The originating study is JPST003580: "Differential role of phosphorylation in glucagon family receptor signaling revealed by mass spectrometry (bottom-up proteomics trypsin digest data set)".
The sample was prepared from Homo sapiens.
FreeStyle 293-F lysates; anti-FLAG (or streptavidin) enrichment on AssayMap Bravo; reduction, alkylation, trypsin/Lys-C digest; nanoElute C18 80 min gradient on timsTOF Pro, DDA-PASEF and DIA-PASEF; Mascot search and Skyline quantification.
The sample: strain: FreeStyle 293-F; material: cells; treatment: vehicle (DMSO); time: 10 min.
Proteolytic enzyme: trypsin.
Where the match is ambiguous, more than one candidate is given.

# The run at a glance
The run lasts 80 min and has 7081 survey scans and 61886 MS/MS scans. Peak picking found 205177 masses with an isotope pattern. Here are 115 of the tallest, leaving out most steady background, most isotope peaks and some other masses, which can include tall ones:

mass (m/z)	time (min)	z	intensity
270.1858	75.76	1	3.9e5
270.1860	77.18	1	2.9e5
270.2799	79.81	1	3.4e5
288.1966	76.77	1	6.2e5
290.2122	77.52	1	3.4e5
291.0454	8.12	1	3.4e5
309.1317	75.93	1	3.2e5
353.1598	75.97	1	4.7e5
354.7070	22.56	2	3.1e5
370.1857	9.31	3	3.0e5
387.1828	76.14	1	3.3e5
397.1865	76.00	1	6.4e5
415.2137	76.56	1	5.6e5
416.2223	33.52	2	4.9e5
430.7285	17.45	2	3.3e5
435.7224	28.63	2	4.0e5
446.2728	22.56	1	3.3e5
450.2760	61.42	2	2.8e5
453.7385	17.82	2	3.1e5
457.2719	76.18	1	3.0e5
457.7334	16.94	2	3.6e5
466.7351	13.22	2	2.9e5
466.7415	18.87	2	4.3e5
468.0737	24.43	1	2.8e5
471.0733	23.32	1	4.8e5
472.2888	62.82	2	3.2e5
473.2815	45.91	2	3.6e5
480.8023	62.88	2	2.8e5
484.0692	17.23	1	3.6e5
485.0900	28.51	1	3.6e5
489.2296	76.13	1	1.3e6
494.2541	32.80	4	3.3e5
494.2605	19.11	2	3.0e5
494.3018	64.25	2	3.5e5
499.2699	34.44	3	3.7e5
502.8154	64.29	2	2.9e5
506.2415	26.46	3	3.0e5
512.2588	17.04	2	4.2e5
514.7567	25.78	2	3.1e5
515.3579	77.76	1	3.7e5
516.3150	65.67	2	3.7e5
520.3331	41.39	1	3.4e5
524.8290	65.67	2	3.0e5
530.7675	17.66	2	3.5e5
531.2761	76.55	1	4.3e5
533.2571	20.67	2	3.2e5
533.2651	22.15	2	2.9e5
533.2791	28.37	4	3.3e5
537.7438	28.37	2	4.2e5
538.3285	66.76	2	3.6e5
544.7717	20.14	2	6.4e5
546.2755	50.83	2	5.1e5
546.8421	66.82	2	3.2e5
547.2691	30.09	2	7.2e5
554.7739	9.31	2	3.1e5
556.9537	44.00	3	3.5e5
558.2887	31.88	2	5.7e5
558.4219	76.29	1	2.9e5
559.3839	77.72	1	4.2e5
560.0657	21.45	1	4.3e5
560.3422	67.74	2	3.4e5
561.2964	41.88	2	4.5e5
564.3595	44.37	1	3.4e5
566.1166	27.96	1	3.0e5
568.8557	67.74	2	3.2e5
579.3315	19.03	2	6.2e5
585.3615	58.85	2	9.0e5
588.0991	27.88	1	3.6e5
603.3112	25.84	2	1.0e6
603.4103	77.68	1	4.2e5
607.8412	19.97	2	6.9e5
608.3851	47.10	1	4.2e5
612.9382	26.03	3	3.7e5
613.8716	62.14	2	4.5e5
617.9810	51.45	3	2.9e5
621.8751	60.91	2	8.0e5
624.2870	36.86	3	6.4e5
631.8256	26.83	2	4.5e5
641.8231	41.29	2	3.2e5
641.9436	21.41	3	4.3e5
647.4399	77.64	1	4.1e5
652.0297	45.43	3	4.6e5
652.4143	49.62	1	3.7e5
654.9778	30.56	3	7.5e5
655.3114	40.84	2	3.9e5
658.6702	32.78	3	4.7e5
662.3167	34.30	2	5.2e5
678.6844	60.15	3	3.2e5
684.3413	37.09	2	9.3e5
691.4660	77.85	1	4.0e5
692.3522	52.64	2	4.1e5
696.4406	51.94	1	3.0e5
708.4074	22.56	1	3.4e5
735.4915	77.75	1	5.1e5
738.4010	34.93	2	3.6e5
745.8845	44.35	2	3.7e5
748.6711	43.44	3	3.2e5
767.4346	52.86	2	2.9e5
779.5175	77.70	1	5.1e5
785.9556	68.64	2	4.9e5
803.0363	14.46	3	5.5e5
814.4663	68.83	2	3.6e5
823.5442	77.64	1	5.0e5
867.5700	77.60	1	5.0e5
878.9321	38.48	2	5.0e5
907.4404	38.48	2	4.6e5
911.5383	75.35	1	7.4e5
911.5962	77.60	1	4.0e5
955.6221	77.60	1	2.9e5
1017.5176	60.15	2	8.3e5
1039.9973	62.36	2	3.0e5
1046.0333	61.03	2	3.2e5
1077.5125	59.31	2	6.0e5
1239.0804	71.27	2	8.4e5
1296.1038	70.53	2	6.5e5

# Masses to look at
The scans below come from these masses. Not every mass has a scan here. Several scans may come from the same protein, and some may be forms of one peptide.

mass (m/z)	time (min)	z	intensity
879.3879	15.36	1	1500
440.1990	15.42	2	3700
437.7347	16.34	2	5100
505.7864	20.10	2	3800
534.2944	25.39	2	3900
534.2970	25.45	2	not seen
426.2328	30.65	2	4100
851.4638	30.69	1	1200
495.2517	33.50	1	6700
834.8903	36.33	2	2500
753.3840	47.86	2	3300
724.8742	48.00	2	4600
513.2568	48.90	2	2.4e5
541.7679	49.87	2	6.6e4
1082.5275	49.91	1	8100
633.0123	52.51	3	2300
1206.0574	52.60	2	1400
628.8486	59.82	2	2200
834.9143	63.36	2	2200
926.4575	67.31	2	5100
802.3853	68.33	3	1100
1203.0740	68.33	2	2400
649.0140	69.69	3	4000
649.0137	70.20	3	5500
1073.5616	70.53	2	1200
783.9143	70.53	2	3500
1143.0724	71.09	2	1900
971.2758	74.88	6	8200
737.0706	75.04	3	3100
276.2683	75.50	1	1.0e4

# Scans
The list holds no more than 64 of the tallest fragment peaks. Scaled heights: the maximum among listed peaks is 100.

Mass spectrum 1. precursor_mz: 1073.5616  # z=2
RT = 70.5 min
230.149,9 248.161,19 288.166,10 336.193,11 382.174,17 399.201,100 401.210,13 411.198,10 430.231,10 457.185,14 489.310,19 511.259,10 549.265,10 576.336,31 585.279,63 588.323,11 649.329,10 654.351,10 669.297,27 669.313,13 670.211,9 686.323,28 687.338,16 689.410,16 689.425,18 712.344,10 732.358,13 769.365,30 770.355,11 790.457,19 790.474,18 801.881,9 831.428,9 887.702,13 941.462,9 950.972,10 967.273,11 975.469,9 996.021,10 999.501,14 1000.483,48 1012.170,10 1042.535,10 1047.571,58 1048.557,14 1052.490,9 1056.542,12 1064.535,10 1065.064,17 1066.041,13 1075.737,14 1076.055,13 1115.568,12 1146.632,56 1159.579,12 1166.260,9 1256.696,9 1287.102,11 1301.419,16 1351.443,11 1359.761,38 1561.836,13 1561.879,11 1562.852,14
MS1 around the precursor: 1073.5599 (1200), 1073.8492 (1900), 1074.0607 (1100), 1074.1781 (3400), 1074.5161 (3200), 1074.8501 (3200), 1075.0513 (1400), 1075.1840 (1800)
Labelled peaks:
248.161: y2 +TK
489.310: y4 +QL
576.336: y5 +S
689.425: y6 +L
790.474: y7 +T
1047.571: y9 +EQ
1146.632: y10 +V
1359.761: y12 +NV
1561.836: y14 +TT
399.201: b3 +(cam)-VNQ
585.279: b4 +W
686.323: b5 +T
1000.483: b8 +TNV
230.149: y2-18
382.174: b3-17
669.297: b5-17
769.365: b6-18
770.355: b6-17
1064.535: p-18^2
1065.064: p-17^2
430.231: internal QTLS
1562.852: y14 13C
Likeliest peptide: (cam)-VNQWTTNVVEQTLSQLTK (0.75) / anything else (0.25)
Source protein: Dynein light chain Tctex-type 1 (DYNLT1, P63172), if the peptide is right

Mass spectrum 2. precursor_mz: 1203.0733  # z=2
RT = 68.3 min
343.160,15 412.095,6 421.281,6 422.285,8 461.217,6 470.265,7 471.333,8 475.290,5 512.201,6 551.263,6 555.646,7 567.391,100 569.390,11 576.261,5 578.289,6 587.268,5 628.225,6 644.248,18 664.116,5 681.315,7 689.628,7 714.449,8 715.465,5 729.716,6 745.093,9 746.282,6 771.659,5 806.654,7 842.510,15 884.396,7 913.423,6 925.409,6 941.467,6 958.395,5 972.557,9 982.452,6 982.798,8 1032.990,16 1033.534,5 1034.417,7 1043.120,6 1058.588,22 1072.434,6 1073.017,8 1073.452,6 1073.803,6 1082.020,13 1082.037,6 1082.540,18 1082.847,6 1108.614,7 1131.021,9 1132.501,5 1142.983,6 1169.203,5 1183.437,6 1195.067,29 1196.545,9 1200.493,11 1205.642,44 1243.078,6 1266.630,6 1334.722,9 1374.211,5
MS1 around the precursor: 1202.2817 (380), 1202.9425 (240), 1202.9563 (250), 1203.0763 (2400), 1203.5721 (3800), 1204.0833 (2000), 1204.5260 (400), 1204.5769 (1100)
Labelled peaks:
567.391: y5
714.449: y6 +F
842.510: y7 +Q
1058.588: y9 +SE
1205.642: y10 +F
343.160: b3 +DQV
644.248: b6 +GED
1072.434: b9 +NWQ
1200.493: b10 +Q
1073.017: y18-17^2
512.201: b5-17
421.281: internal PPLL
Likeliest peptide: DQVGEDNWQQFSEQFPPLLK (0.90)
Source protein: Transportin-2 (TNPO2, O14787)

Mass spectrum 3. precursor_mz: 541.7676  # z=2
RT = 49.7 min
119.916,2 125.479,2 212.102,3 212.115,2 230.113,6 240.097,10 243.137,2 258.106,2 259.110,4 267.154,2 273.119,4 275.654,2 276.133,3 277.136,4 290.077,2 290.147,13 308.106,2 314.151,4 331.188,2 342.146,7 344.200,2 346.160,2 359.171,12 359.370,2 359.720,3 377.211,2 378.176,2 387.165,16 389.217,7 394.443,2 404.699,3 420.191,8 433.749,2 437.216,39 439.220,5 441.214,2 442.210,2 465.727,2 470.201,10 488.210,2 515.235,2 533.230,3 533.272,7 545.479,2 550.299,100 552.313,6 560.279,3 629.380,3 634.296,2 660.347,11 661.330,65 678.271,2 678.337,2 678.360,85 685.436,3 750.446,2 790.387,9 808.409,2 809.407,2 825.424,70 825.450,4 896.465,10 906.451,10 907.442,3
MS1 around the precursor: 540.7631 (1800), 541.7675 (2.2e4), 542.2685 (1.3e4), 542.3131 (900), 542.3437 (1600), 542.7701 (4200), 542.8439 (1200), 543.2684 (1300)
Labelled peaks:
290.147: y2 +DR
437.216: y3 +F
550.299: y4 +L
275.654: y4^2
678.360: y5 +Q
825.424: y6 +F
896.465: y7 +A
258.106: b2 +(cam)-EA
533.230: b4 +FQ
273.119: y2-17
420.191: y3-17
533.272: y4-17
660.347: y5-18
661.330: y5-17
808.409: y6-17
404.699: y6-17^2
240.097: b2-18
387.165: b3-18
230.113: a2
276.133: internal FQ
389.217: internal FQL
Likeliest peptide: (cam)-EAFQLFDR (0.85) / anything else (0.15)
Source protein: Myosin light polypeptide 6 (MYL6, P60660)

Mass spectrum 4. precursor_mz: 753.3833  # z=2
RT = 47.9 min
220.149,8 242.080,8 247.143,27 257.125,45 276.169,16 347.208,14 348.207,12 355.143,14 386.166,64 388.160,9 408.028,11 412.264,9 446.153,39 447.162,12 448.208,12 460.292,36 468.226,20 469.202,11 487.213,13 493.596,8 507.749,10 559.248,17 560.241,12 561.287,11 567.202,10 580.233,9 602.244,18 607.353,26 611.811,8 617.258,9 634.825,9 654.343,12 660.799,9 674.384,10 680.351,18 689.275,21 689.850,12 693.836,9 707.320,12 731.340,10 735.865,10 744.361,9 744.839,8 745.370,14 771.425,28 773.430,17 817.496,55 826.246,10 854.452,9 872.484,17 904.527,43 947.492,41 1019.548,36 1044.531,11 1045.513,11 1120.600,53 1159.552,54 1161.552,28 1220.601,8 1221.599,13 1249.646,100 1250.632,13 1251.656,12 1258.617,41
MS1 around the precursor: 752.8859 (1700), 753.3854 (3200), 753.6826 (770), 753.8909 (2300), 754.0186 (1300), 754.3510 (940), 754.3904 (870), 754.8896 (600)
Labelled peaks:
276.169: y2 +TR
347.208: y3 +A
460.292: y4 +L
607.353: y5 +F
817.496: y7 +PL
904.527: y8 +S
1019.548: y9 +D
1120.600: y10 +T
1249.646: y11 +E
257.125: b2 +(cam)-AQ
386.166: b3 +E
487.213: b4 +T
602.244: b5 +D
689.275: b6 +S
1159.552: b10
680.351: y12-18^2
469.202: b4-18
Likeliest peptide: (cam)-AQETDSPLFLATR (0.70) / anything else (0.30)
Source protein: Exportin-4 (XPO4, Q9C0E2), if the peptide is right

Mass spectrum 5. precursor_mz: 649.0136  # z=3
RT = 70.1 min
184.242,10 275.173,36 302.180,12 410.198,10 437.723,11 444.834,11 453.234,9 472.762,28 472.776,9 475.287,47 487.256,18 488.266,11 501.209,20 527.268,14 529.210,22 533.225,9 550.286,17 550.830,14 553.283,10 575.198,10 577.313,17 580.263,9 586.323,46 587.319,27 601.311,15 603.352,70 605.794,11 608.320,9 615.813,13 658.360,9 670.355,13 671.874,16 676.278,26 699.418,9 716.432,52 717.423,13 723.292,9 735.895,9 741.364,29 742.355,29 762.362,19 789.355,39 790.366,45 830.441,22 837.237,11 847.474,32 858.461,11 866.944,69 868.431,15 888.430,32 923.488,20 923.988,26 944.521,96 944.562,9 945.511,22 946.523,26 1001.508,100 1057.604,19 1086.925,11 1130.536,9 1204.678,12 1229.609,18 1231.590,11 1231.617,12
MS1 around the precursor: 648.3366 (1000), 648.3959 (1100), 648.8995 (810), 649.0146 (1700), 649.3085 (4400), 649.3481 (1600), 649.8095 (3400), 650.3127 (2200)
Labelled peaks: no ion series assigned
Likeliest peptide: no peptide assigned

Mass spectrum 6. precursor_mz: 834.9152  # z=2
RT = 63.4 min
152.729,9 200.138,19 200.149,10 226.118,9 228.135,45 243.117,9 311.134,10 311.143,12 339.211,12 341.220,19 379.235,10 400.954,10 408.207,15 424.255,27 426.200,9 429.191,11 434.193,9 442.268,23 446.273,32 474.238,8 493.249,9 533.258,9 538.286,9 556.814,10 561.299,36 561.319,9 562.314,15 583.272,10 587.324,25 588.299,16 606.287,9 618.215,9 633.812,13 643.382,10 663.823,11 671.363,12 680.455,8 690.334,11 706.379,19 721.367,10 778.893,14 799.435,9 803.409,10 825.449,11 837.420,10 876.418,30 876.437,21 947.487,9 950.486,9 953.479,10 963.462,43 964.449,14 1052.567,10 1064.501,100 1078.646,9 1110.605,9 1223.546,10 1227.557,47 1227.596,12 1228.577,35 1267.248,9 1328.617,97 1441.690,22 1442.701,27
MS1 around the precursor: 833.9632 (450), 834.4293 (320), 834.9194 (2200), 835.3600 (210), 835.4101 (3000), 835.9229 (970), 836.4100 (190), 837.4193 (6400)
Labelled peaks:
446.273: y4
561.299: y5 +D
690.334: y6 +E
876.418: y7 +W
963.462: y8 +S
1064.501: y9 +T
1227.557: y10 +Y
1328.617: y11 +T
1441.690: y12 +L
228.135: b2 +(cam)-GL
341.220: b3 +L
442.268: b4 +T
706.379: b6 +YT
1223.546: b10
424.255: b4-18
587.324: b5-18
200.138: a2
1442.701: y12 13C
Likeliest peptide: (cam)-GLLTYTSWEDALSR (0.75) / anything else (0.25)
Source protein: NADH-ubiquinone oxidoreductase 75 kDa subunit, mitochondrial (NDUFS1, P28331), if the peptide is right

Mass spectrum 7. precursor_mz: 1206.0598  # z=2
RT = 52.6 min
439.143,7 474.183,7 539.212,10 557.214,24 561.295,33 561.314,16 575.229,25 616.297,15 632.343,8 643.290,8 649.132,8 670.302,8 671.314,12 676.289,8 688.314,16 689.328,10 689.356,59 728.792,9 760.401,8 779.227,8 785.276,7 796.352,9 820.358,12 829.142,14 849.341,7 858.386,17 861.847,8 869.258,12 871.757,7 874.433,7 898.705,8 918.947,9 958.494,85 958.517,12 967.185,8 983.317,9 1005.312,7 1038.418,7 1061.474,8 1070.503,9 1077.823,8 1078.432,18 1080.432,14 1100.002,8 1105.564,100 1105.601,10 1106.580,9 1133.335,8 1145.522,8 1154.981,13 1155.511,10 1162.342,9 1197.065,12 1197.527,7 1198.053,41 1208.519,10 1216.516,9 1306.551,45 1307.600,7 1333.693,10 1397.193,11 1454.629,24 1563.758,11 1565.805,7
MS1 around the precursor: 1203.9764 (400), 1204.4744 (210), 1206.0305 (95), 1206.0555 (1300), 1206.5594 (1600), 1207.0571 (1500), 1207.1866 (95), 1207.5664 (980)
Labelled peaks:
561.295: y5
632.343: y6 +A
689.356: y7 +G
760.401: y8 +A
958.494: y10 +PT
1105.564: y11 +F
1333.693: y13 +EV
1563.758: y15 +TE
918.947: y17^2 +LC(cam)
1070.503: y20^2 +SDT
474.183: b4
575.229: b5 +T
688.314: b6 +L
1078.432: b9 +C(cam)TE
1306.551: b11 +EV
1061.474: y20-18^2
557.214: b5-18
670.302: b6-18
1197.065: p-18^2
1197.527: p-17^2
Likeliest peptide: (cam)-VDSDTLC(cam)TEEVFPTAGAGTDLR (0.75) / anything else (0.25)
Source protein: NADH-ubiquinone oxidoreductase 75 kDa subunit, mitochondrial (NDUFS1, P28331), if the peptide is right

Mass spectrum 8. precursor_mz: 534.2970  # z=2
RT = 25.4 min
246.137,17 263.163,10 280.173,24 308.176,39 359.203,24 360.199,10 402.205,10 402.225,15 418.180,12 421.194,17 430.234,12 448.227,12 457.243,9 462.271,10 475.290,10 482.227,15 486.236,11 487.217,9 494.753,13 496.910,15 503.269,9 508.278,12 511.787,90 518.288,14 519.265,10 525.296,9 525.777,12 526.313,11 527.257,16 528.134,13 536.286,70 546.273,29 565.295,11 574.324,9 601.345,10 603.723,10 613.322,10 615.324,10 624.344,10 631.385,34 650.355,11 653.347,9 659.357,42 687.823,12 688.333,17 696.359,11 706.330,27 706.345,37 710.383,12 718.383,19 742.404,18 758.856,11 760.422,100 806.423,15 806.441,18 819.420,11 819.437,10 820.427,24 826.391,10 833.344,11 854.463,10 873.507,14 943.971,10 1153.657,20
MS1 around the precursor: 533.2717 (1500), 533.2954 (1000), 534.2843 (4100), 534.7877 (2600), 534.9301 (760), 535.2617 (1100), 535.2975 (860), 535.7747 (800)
Labelled peaks:
631.385: y6
760.422: y7 +E
873.507: y8 +L
308.176: b2 +(cam)-HL
536.286: b4 +EV
402.205: y4-17
742.404: y7-18
718.383: b6-18
280.173: a2
525.296: p-18^2
525.777: p-17^2
Likeliest peptide: (cam)-HLEVISGQK (0.50) / H(cam)LEVISGQK (0.40)
Source protein: Protein CIP2A (CIP2A, Q8TCG1)

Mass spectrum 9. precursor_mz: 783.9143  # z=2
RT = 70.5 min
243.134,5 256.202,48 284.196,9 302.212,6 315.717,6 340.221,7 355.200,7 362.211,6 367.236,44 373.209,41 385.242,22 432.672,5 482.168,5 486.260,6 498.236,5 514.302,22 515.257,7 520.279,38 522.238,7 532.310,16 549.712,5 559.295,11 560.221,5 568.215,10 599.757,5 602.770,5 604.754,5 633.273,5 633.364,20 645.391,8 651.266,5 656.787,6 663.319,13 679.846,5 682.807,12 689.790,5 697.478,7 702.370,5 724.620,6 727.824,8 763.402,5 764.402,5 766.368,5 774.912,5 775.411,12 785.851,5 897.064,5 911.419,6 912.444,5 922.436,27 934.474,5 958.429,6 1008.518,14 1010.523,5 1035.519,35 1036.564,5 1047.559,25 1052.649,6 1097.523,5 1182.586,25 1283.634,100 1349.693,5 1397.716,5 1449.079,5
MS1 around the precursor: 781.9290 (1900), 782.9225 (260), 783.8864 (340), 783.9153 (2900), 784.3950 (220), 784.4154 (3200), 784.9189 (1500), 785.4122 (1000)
Labelled peaks:
373.209: y3 +PEK
520.279: y4 +F
633.364: y5 +I
922.436: y7 +C(cam)E
1035.519: y8 +I
1182.586: y9 +F
1283.634: y10 +T
284.196: b2 +(cam)-LI
385.242: b3 +T
532.310: b4 +F
645.391: b5 +I
934.474: b7 +C(cam)E
1047.559: b8 +I
355.200: y3-18
367.236: b3-18
514.302: b4-18
256.202: a2
774.912: p-18^2
775.411: p-17^2
243.134: internal EI
362.211: internal ITF
522.238: internal TFIC(cam)
Likeliest peptide: (cam)-LITFIC(cam)EIFPEK (0.75) / anything else (0.25)
Source protein: Exportin-4 (XPO4, Q9C0E2), if the peptide is right

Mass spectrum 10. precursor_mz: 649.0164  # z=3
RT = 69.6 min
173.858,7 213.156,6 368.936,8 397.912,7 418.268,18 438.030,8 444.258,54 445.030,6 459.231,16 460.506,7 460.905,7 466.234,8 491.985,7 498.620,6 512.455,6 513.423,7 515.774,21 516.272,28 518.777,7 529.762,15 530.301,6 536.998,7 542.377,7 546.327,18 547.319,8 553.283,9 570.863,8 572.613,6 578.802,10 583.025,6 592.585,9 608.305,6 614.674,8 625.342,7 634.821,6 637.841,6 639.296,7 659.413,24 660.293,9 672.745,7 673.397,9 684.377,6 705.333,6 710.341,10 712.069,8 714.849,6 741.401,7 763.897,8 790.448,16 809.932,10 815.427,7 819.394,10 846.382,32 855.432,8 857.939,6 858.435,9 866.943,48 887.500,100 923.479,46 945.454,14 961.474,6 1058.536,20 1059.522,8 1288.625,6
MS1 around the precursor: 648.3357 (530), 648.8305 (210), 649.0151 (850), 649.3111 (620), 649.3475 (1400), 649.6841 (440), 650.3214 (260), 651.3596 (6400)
Labelled peaks:
418.268: y4
546.327: y5 +Q
659.413: y6 +L
790.448: y7 +M
887.500: y8 +P
444.258: y8^2
866.943: y14^2
923.479: y15^2 +L
213.156: b2 +VL
945.454: b7
1058.536: b8 +L
529.762: b8^2
857.939: y14-18^2
858.435: y14-17^2
634.821: b10-18^2
855.432: b14-18^2
Likeliest peptide: VLDFEH(cam)FLPMLQTVAK (0.50) / VLD(cam)FEHFLPMLQTVAK (0.10) / VLDFE(cam)HFLPMLQTVAK (0.10) / anything else (0.30)
Source protein: Myosin light polypeptide 6 (MYL6, P60660), if the peptide is right

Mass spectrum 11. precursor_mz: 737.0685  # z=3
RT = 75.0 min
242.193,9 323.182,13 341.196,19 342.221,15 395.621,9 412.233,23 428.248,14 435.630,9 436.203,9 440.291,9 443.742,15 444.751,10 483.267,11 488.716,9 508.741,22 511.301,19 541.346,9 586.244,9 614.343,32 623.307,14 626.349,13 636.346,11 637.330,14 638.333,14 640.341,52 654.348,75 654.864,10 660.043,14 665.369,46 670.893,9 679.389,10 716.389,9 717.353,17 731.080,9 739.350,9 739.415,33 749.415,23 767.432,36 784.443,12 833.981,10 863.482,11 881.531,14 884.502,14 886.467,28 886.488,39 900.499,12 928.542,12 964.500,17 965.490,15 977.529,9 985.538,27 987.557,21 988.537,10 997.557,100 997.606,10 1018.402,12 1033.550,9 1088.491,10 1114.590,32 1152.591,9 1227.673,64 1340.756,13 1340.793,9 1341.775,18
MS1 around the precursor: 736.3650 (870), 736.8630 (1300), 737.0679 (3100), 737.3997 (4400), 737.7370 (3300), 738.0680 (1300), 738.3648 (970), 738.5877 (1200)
Labelled peaks:
341.196: y2 +H(cam)K
412.233: y3 +A
511.301: y4 +V
640.341: y5 +E
739.415: y6 +V
886.488: y7 +F
443.742: y7^2
985.538: y8 +V
1114.590: y9 +E
1227.673: y10 +I
614.343: y10^2
1340.756: y11 +I
670.893: y11^2
784.443: y13^2 +NL
833.981: y14^2 +V
884.502: y15^2 +T
997.557: y17^2 +PE
665.369: y17^3
323.182: y2-18
623.307: y5-17
988.537: y17-18^2
964.500: b9-18
965.490: b9-17
428.248: internal TVNL
440.291: internal VNLI
654.348: internal PETVNL
Likeliest peptide: NTPETVNLIIEVFVEVAH(cam)K (0.75) / anything else (0.25)
Source protein: Exportin-4 (XPO4, Q9C0E2), if the peptide is right

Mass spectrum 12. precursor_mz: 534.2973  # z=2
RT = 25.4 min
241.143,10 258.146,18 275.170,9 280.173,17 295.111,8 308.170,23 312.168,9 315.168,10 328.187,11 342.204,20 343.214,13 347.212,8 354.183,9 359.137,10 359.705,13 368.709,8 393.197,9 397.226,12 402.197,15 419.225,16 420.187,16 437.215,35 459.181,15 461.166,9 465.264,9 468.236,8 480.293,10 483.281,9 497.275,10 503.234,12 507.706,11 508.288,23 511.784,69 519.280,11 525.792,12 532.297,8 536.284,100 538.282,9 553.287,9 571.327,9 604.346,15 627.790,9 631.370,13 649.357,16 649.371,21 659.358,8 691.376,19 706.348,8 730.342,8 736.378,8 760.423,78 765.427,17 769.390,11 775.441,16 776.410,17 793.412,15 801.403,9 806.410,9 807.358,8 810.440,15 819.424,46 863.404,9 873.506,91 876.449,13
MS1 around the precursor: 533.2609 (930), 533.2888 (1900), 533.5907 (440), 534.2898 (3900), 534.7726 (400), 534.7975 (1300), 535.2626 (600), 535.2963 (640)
Labelled peaks:
275.170: y2 +QK
419.225: y4 +SG
631.370: y6 +VI
760.423: y7 +E
873.506: y8 +L
308.170: b2 +(cam)-HL
437.215: b3 +E
536.284: b4 +V
649.371: b5 +I
368.709: b6^2 +S
793.412: b7 +G
258.146: y2-17
315.168: y3-17
402.197: y4-17
280.173: a2
508.288: a4
765.427: a7
525.792: p-17^2
342.204: internal LEV
Likeliest peptide: (cam)-HLEVISGQK (0.80) / H(cam)LEVISGQK (0.10)
Source protein: Protein CIP2A (CIP2A, Q8TCG1)

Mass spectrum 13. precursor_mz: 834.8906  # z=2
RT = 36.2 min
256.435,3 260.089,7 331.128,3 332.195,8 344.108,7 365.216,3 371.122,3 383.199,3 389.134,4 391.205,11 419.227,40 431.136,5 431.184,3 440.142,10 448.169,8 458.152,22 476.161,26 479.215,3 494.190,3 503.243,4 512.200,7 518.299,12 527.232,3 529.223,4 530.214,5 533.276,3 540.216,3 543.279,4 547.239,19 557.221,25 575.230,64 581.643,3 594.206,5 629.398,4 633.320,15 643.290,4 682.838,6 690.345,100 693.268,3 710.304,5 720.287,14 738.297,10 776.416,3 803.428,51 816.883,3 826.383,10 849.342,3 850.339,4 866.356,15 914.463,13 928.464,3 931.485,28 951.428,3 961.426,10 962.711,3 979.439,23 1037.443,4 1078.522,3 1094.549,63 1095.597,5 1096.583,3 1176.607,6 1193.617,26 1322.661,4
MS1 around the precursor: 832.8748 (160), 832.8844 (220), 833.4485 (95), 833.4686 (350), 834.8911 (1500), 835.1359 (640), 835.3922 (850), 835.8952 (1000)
Labelled peaks: no ion series assigned
Likeliest peptide: no confident match

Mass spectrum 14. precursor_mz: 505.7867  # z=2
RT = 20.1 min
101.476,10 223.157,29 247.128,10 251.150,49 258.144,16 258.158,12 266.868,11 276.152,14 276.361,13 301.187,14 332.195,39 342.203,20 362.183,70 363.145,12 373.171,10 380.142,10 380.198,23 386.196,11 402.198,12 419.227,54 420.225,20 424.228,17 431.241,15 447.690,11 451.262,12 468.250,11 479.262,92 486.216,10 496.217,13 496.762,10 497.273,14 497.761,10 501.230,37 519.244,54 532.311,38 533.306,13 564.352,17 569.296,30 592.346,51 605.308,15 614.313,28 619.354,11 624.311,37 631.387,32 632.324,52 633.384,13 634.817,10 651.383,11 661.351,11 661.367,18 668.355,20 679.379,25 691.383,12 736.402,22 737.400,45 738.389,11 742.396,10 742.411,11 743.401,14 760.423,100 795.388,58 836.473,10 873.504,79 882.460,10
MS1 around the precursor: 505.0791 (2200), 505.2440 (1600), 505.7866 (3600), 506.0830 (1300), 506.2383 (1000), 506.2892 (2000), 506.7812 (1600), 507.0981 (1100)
Labelled peaks:
332.195: y3 +GQK
419.227: y4 +S
532.311: y5 +I
631.387: y6 +V
760.423: y7 +E
873.504: y8 +L
251.150: b2 +HL
380.198: b3 +E
479.262: b4 +V
592.346: b5 +I
679.379: b6 +S
736.402: b7 +G
258.144: y2-17
402.198: y4-17
742.411: y7-18
743.401: y7-17
362.183: b3-18
661.367: b6-18
223.157: a2
564.352: a5
651.383: a6
497.273: p-17^2
342.203: internal LEV
Likeliest peptide: HLEVISGQK (0.99)
Source protein: Protein CIP2A (CIP2A, Q8TCG1)

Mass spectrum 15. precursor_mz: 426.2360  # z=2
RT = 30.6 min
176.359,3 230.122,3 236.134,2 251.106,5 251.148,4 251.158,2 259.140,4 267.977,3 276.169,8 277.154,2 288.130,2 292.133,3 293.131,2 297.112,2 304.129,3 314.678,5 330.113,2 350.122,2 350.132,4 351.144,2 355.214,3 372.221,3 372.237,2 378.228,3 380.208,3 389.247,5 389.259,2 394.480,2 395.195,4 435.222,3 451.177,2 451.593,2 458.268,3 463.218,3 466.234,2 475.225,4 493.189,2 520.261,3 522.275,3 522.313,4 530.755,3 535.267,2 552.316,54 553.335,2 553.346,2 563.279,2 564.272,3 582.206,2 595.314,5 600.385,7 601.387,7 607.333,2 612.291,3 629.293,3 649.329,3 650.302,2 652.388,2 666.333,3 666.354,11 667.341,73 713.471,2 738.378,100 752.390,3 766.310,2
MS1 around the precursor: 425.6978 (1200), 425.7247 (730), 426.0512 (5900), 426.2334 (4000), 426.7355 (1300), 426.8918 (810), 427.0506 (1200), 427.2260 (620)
Labelled peaks:
276.169: y2 +TR
389.247: y3 +L
552.316: y4 +Y
667.341: y5 +D
738.378: y6 +A
463.218: b4
259.140: y2-17
372.221: y3-17
649.329: y5-18
435.222: a4
277.154: internal YL
350.132: internal ADY
Likeliest peptide: IADYLTR (0.99)
Source protein: Protein CIP2A (CIP2A, Q8TCG1)

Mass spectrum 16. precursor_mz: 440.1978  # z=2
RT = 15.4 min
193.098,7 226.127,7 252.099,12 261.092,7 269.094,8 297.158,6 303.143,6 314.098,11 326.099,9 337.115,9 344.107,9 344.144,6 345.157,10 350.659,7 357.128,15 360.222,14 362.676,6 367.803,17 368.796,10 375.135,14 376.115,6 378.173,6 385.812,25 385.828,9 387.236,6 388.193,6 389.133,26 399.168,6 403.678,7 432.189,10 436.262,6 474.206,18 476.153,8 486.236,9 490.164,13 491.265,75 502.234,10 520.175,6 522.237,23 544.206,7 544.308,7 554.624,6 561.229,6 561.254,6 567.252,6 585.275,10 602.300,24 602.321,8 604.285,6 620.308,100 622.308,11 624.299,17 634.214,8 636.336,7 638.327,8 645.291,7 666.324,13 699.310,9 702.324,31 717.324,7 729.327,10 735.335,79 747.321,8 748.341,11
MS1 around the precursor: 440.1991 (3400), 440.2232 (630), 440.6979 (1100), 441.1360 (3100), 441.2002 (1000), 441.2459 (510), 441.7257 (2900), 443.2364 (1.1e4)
Labelled peaks:
360.222: y3 +NVK
491.265: y4 +M
620.308: y5 +E
735.335: y6 +D
389.133: b3 +(cam)-SDE
520.175: b4 +M
634.214: b5 +N
602.300: y5-18
717.324: y6-18
345.157: internal MNV
375.135: internal EMN
376.115: internal DEM
474.206: internal EMNV
490.164: internal DEMN
Likeliest peptide: (cam)-SDEMNVK (0.90)
Source protein: Myosin light polypeptide 6 (MYL6, P60660)

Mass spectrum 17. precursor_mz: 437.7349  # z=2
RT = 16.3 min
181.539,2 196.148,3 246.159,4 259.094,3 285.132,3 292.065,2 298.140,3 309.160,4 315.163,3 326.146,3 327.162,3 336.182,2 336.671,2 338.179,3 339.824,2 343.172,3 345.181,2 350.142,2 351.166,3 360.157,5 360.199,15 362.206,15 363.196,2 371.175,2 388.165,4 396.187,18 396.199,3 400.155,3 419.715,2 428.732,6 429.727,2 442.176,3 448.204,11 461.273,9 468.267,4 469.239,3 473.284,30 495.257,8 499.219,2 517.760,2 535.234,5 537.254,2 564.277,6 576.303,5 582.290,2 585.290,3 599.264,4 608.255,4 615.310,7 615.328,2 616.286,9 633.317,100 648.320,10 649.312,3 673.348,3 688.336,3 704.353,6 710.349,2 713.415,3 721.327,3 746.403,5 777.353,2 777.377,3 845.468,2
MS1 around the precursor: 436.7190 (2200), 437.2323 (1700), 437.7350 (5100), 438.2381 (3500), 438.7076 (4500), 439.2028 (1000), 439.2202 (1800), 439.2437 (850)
Labelled peaks:
362.206: y3 +SQK
461.273: y4 +V
576.303: y5 +D
633.317: y6 +G
746.403: y7 +L
345.181: y3-17
615.310: y6-18
616.286: y6-17
396.187: b4-18
495.257: b5-18
582.290: b6-18
710.349: b7-18
428.732: p-18^2
Likeliest peptide: QLGDVSQK (0.99)
Source protein: Single-stranded DNA-binding protein, mitochondrial (SSBP1, Q04837)

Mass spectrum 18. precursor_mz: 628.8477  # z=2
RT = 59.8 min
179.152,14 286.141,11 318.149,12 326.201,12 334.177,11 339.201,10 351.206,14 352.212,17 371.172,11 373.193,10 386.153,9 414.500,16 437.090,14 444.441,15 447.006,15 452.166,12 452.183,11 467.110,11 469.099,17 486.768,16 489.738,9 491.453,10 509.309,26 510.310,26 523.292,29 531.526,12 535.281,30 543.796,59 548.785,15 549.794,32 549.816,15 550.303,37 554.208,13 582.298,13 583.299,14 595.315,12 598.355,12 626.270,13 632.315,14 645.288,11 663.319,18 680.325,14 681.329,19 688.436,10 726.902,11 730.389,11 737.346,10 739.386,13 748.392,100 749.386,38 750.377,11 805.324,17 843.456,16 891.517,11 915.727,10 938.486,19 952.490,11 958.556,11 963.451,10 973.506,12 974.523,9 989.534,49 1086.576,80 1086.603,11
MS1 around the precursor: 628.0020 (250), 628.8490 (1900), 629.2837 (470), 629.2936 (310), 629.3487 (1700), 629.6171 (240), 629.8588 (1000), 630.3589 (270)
Labelled peaks:
748.392: y6
989.534: y8 +QL
1086.576: y9 +P
543.796: y9^2
509.309: b4
843.456: y7-18
535.281: y9-17^2
339.201: internal PQL
680.325: internal PQLPED
Likeliest peptide: (cam)-IPQLPEDLFK (0.35) / anything else (0.65)
Source protein: Exportin-4 (XPO4, Q9C0E2), if the peptide is right

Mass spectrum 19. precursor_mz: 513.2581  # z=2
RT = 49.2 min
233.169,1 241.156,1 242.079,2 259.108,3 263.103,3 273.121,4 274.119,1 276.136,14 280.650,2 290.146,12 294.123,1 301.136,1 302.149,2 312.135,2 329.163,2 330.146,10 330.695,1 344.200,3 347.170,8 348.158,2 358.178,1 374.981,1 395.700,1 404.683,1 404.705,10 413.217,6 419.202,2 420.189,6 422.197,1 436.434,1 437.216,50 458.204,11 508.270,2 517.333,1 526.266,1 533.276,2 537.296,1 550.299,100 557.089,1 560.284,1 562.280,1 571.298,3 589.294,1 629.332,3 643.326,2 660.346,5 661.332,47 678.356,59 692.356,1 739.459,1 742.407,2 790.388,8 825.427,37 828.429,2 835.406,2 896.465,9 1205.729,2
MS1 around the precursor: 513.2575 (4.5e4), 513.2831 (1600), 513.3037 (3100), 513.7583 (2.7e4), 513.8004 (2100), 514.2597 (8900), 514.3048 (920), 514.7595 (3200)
Relative to scan 3, the neutral mass is about 57.02 Da lighter. Recurring here: that scan's y2, y3, y4, y5, y6 and y7.
Labelled peaks:
290.146: y2 +DR
437.216: y3 +F
550.299: y4 +L
678.356: y5 +Q
825.427: y6 +F
413.217: y6^2
896.465: y7 +A
348.158: b3 +EAF
589.294: b5 +QL
273.121: y2-17
419.202: y3-18
420.189: y3-17
533.276: y4-17
660.346: y5-18
661.332: y5-17
404.705: y6-17^2
330.146: b3-18
458.204: b4-18
263.103: internal FD
276.136: internal FQ
347.170: internal AFQ
Likeliest peptide: EAFQLFDR (0.99)
Source protein: Myosin light polypeptide 6 (MYL6, P60660)

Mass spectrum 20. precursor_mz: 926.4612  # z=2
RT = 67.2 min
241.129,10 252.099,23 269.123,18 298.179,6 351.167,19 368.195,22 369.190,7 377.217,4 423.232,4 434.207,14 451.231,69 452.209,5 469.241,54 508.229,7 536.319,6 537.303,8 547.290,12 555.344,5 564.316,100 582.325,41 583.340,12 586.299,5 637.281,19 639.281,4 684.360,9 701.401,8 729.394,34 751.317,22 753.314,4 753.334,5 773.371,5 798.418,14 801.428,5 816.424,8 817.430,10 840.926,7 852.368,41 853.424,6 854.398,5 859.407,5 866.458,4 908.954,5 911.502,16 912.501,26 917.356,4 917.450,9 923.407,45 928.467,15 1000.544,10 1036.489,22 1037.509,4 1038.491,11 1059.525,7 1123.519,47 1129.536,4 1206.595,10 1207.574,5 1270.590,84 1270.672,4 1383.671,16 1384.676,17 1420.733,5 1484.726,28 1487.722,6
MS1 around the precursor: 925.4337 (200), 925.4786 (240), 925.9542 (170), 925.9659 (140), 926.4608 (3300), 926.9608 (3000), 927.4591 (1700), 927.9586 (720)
Labelled peaks:
508.229: y3 +M(ox)WR
637.281: y4 +E
751.317: y5 +N
852.368: y6 +T
923.407: y7 +A
1036.489: y8 +L
1123.519: y9 +S
1270.590: y10 +F
1383.671: y11 +I
1484.726: y12 +T
840.926: y14^2 +PV
269.123: b2 +(cam)-NP
368.195: b3 +V
469.241: b4 +T
582.325: b5 +I
729.394: b6 +F
816.424: b7 +S
1000.544: b9 +LA
859.407: y7-64
1059.525: y9-64
1206.595: y10-64
1420.733: y12-64
252.099: b2-17
351.167: b3-17
451.231: b4-18
452.209: b4-17
564.316: b5-18
798.418: b7-18
911.502: b8-18
241.129: a2
701.401: a6
917.450: p-18^2
298.179: internal PVT
1384.676: y11 13C
Likeliest peptide: (cam)-NPVTIFSLATNEM(ox)WR (0.85) / anything else (0.15)
Source protein: Single-stranded DNA-binding protein, mitochondrial (SSBP1, Q04837)

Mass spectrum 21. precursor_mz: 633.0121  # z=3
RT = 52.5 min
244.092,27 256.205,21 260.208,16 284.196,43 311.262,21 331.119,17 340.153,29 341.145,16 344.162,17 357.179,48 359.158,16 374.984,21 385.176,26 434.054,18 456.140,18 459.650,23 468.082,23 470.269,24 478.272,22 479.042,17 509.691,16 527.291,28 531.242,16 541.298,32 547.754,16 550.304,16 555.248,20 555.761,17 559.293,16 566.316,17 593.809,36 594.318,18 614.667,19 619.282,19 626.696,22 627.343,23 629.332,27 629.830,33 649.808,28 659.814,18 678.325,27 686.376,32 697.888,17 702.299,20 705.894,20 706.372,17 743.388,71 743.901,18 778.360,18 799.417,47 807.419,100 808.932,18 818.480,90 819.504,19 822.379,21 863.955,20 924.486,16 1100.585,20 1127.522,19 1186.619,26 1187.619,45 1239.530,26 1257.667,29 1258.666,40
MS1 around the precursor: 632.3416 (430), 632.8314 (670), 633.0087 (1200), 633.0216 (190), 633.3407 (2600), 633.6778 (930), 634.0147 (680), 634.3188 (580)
Labelled peaks:
818.480: y7
478.272: y8^2 +H
550.304: y10^2 +GS
1186.619: y11 +S
593.809: y11^2
1257.667: y12 +A
629.332: y12^2
743.388: y14^2 +DI
807.419: y15^2 +Q
863.955: y16^2 +L
284.196: b2 +(cam)-IL
527.291: b4 +QD
541.298: y10-18^2
924.486: b9-18
256.205: a2
627.343: p-17^3
357.179: internal LQD
629.830: y12^2 13C
1258.666: y12 13C
Likeliest peptide: (cam)-ILQDIASGSHPFSQVLK (0.70) / anything else (0.30)
Source protein: NADH-ubiquinone oxidoreductase 75 kDa subunit, mitochondrial (NDUFS1, P28331), if the peptide is right

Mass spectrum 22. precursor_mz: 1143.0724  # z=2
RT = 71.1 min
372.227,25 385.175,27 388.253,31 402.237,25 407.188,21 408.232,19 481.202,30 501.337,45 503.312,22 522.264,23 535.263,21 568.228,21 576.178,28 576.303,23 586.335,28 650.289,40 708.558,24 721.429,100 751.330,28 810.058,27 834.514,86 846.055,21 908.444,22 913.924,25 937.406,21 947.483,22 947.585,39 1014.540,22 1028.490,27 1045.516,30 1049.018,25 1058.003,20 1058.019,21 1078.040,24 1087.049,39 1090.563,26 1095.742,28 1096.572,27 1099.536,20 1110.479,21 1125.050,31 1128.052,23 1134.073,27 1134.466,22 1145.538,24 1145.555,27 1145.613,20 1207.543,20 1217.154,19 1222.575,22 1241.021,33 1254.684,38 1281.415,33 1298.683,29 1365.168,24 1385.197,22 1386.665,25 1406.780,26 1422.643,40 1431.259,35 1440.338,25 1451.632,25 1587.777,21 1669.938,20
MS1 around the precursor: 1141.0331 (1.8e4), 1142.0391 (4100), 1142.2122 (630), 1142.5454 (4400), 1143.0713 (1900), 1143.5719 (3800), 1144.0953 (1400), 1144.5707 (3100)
Labelled peaks:
388.253: y3 +LQK
501.337: y4 +L
721.429: y6 +GY
834.514: y7 +I
947.585: y8 +I
1049.018: y19^2
407.188: b4
650.289: b7 +GAD
751.330: b8 +T
937.406: b10 +EG
1451.632: b14
1090.563: y20-18^2
1134.466: b12-18
1134.073: p-18^2
Likeliest peptide: STAFGADTEGSQWIIGYLLQK (0.99)
Source protein: Exportin-4 (XPO4, Q9C0E2)

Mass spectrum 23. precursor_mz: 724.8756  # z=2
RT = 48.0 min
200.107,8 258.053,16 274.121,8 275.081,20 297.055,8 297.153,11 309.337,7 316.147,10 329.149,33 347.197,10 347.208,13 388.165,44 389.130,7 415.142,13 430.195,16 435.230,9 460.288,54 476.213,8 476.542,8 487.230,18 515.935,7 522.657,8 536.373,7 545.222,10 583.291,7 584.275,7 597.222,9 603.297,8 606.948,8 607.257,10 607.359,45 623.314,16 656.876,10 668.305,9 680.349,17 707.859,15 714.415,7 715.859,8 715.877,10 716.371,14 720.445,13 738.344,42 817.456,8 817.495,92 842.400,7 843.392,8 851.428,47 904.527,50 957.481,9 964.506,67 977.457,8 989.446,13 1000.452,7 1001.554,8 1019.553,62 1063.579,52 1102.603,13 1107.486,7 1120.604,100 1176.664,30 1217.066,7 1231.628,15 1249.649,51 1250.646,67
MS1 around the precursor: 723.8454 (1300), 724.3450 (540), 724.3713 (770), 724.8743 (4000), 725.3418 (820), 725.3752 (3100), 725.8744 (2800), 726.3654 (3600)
Labelled peaks:
347.208: y3 +ATR
460.288: y4 +L
607.359: y5 +F
720.445: y6 +L
817.495: y7 +P
904.527: y8 +S
1019.553: y9 +D
1120.604: y10 +T
1249.649: y11 +E
200.107: b2 +AQ
329.149: b3 +E
430.195: b4 +T
545.222: b5 +D
842.400: b8 +SPL
989.446: b9 +F
1001.554: y9-18
1102.603: y10-18
1231.628: y11-18
680.349: y12-18^2
715.859: p-18^2
716.371: p-17^2
1250.646: y11 13C
Likeliest peptide: AQETDSPLFLATR (0.99)
Source protein: Exportin-4 (XPO4, Q9C0E2)

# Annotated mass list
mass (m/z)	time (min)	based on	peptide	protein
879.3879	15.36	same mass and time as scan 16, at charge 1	(cam)-SDEMNVK	MYL6
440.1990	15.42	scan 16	(cam)-SDEMNVK	MYL6
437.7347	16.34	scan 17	QLGDVSQK	SSBP1
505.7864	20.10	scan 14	HLEVISGQK	CIP2A
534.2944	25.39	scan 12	(cam)-HLEVISGQK (site uncertain)	CIP2A
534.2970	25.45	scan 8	(cam)-HLEVISGQK (site uncertain)	CIP2A
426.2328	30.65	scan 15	IADYLTR	CIP2A
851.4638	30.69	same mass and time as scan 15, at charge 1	IADYLTR	CIP2A
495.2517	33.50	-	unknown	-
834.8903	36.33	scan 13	unknown	-
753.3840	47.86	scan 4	(cam)-AQETDSPLFLATR (uncertain)	XPO4, if the peptide is right
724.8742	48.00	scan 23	AQETDSPLFLATR	XPO4
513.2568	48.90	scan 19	EAFQLFDR	MYL6
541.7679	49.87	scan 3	(cam)-EAFQLFDR	MYL6
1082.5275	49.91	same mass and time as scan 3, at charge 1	(cam)-EAFQLFDR	MYL6
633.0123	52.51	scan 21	(cam)-ILQDIASGSHPFSQVLK (uncertain)	NDUFS1, if the peptide is right
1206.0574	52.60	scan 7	(cam)-VDSDTLC(cam)TEEVFPTAGAGTDLR (uncertain)	NDUFS1, if the peptide is right
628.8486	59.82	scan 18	(cam)-IPQLPEDLFK (only a guess)	XPO4, if the peptide is right
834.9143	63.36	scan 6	(cam)-GLLTYTSWEDALSR (uncertain)	NDUFS1, if the peptide is right
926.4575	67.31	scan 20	(cam)-NPVTIFSLATNEM(ox)WR	SSBP1
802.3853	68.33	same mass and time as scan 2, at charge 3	DQVGEDNWQQFSEQFPPLLK	TNPO2
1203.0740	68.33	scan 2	DQVGEDNWQQFSEQFPPLLK	TNPO2
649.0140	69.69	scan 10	VLDFEH(cam)FLPMLQTVAK (uncertain)	MYL6, if the peptide is right
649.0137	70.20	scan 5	unknown	-
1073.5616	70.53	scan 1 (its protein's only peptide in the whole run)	(cam)-VNQWTTNVVEQTLSQLTK (uncertain)	DYNLT1, if the peptide is right (rests on one peptide)
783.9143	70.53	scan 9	(cam)-LITFIC(cam)EIFPEK (uncertain)	XPO4, if the peptide is right
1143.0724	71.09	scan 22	STAFGADTEGSQWIIGYLLQK	XPO4
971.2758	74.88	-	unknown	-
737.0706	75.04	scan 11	NTPETVNLIIEVFVEVAH(cam)K (uncertain)	XPO4, if the peptide is right
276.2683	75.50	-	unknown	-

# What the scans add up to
- Scans 3, 16 and 19: 2 peptides of Myosin light polypeptide 6 (MYL6, P60660). These scans cover residues 14-21 and 57-63 of its 151 residues. Scan 10 may belong here too.
- Scans 8, 12, 14 and 15: 2 peptides of Protein CIP2A (CIP2A, Q8TCG1). These scans cover residues 32-40 and 267-273 of its 905 residues.
- Scans 17 and 20: 2 peptides of Single-stranded DNA-binding protein, mitochondrial (SSBP1, Q04837). These scans cover residues 52-66 and 74-81 of its 148 residues.
- Scans 22 and 23: 2 peptides of Exportin-4 (XPO4, Q9C0E2). These scans cover residues 665-685 and 1039-1051 of its 1151 residues. Scans 4, 9, 11 and 18 may belong here too.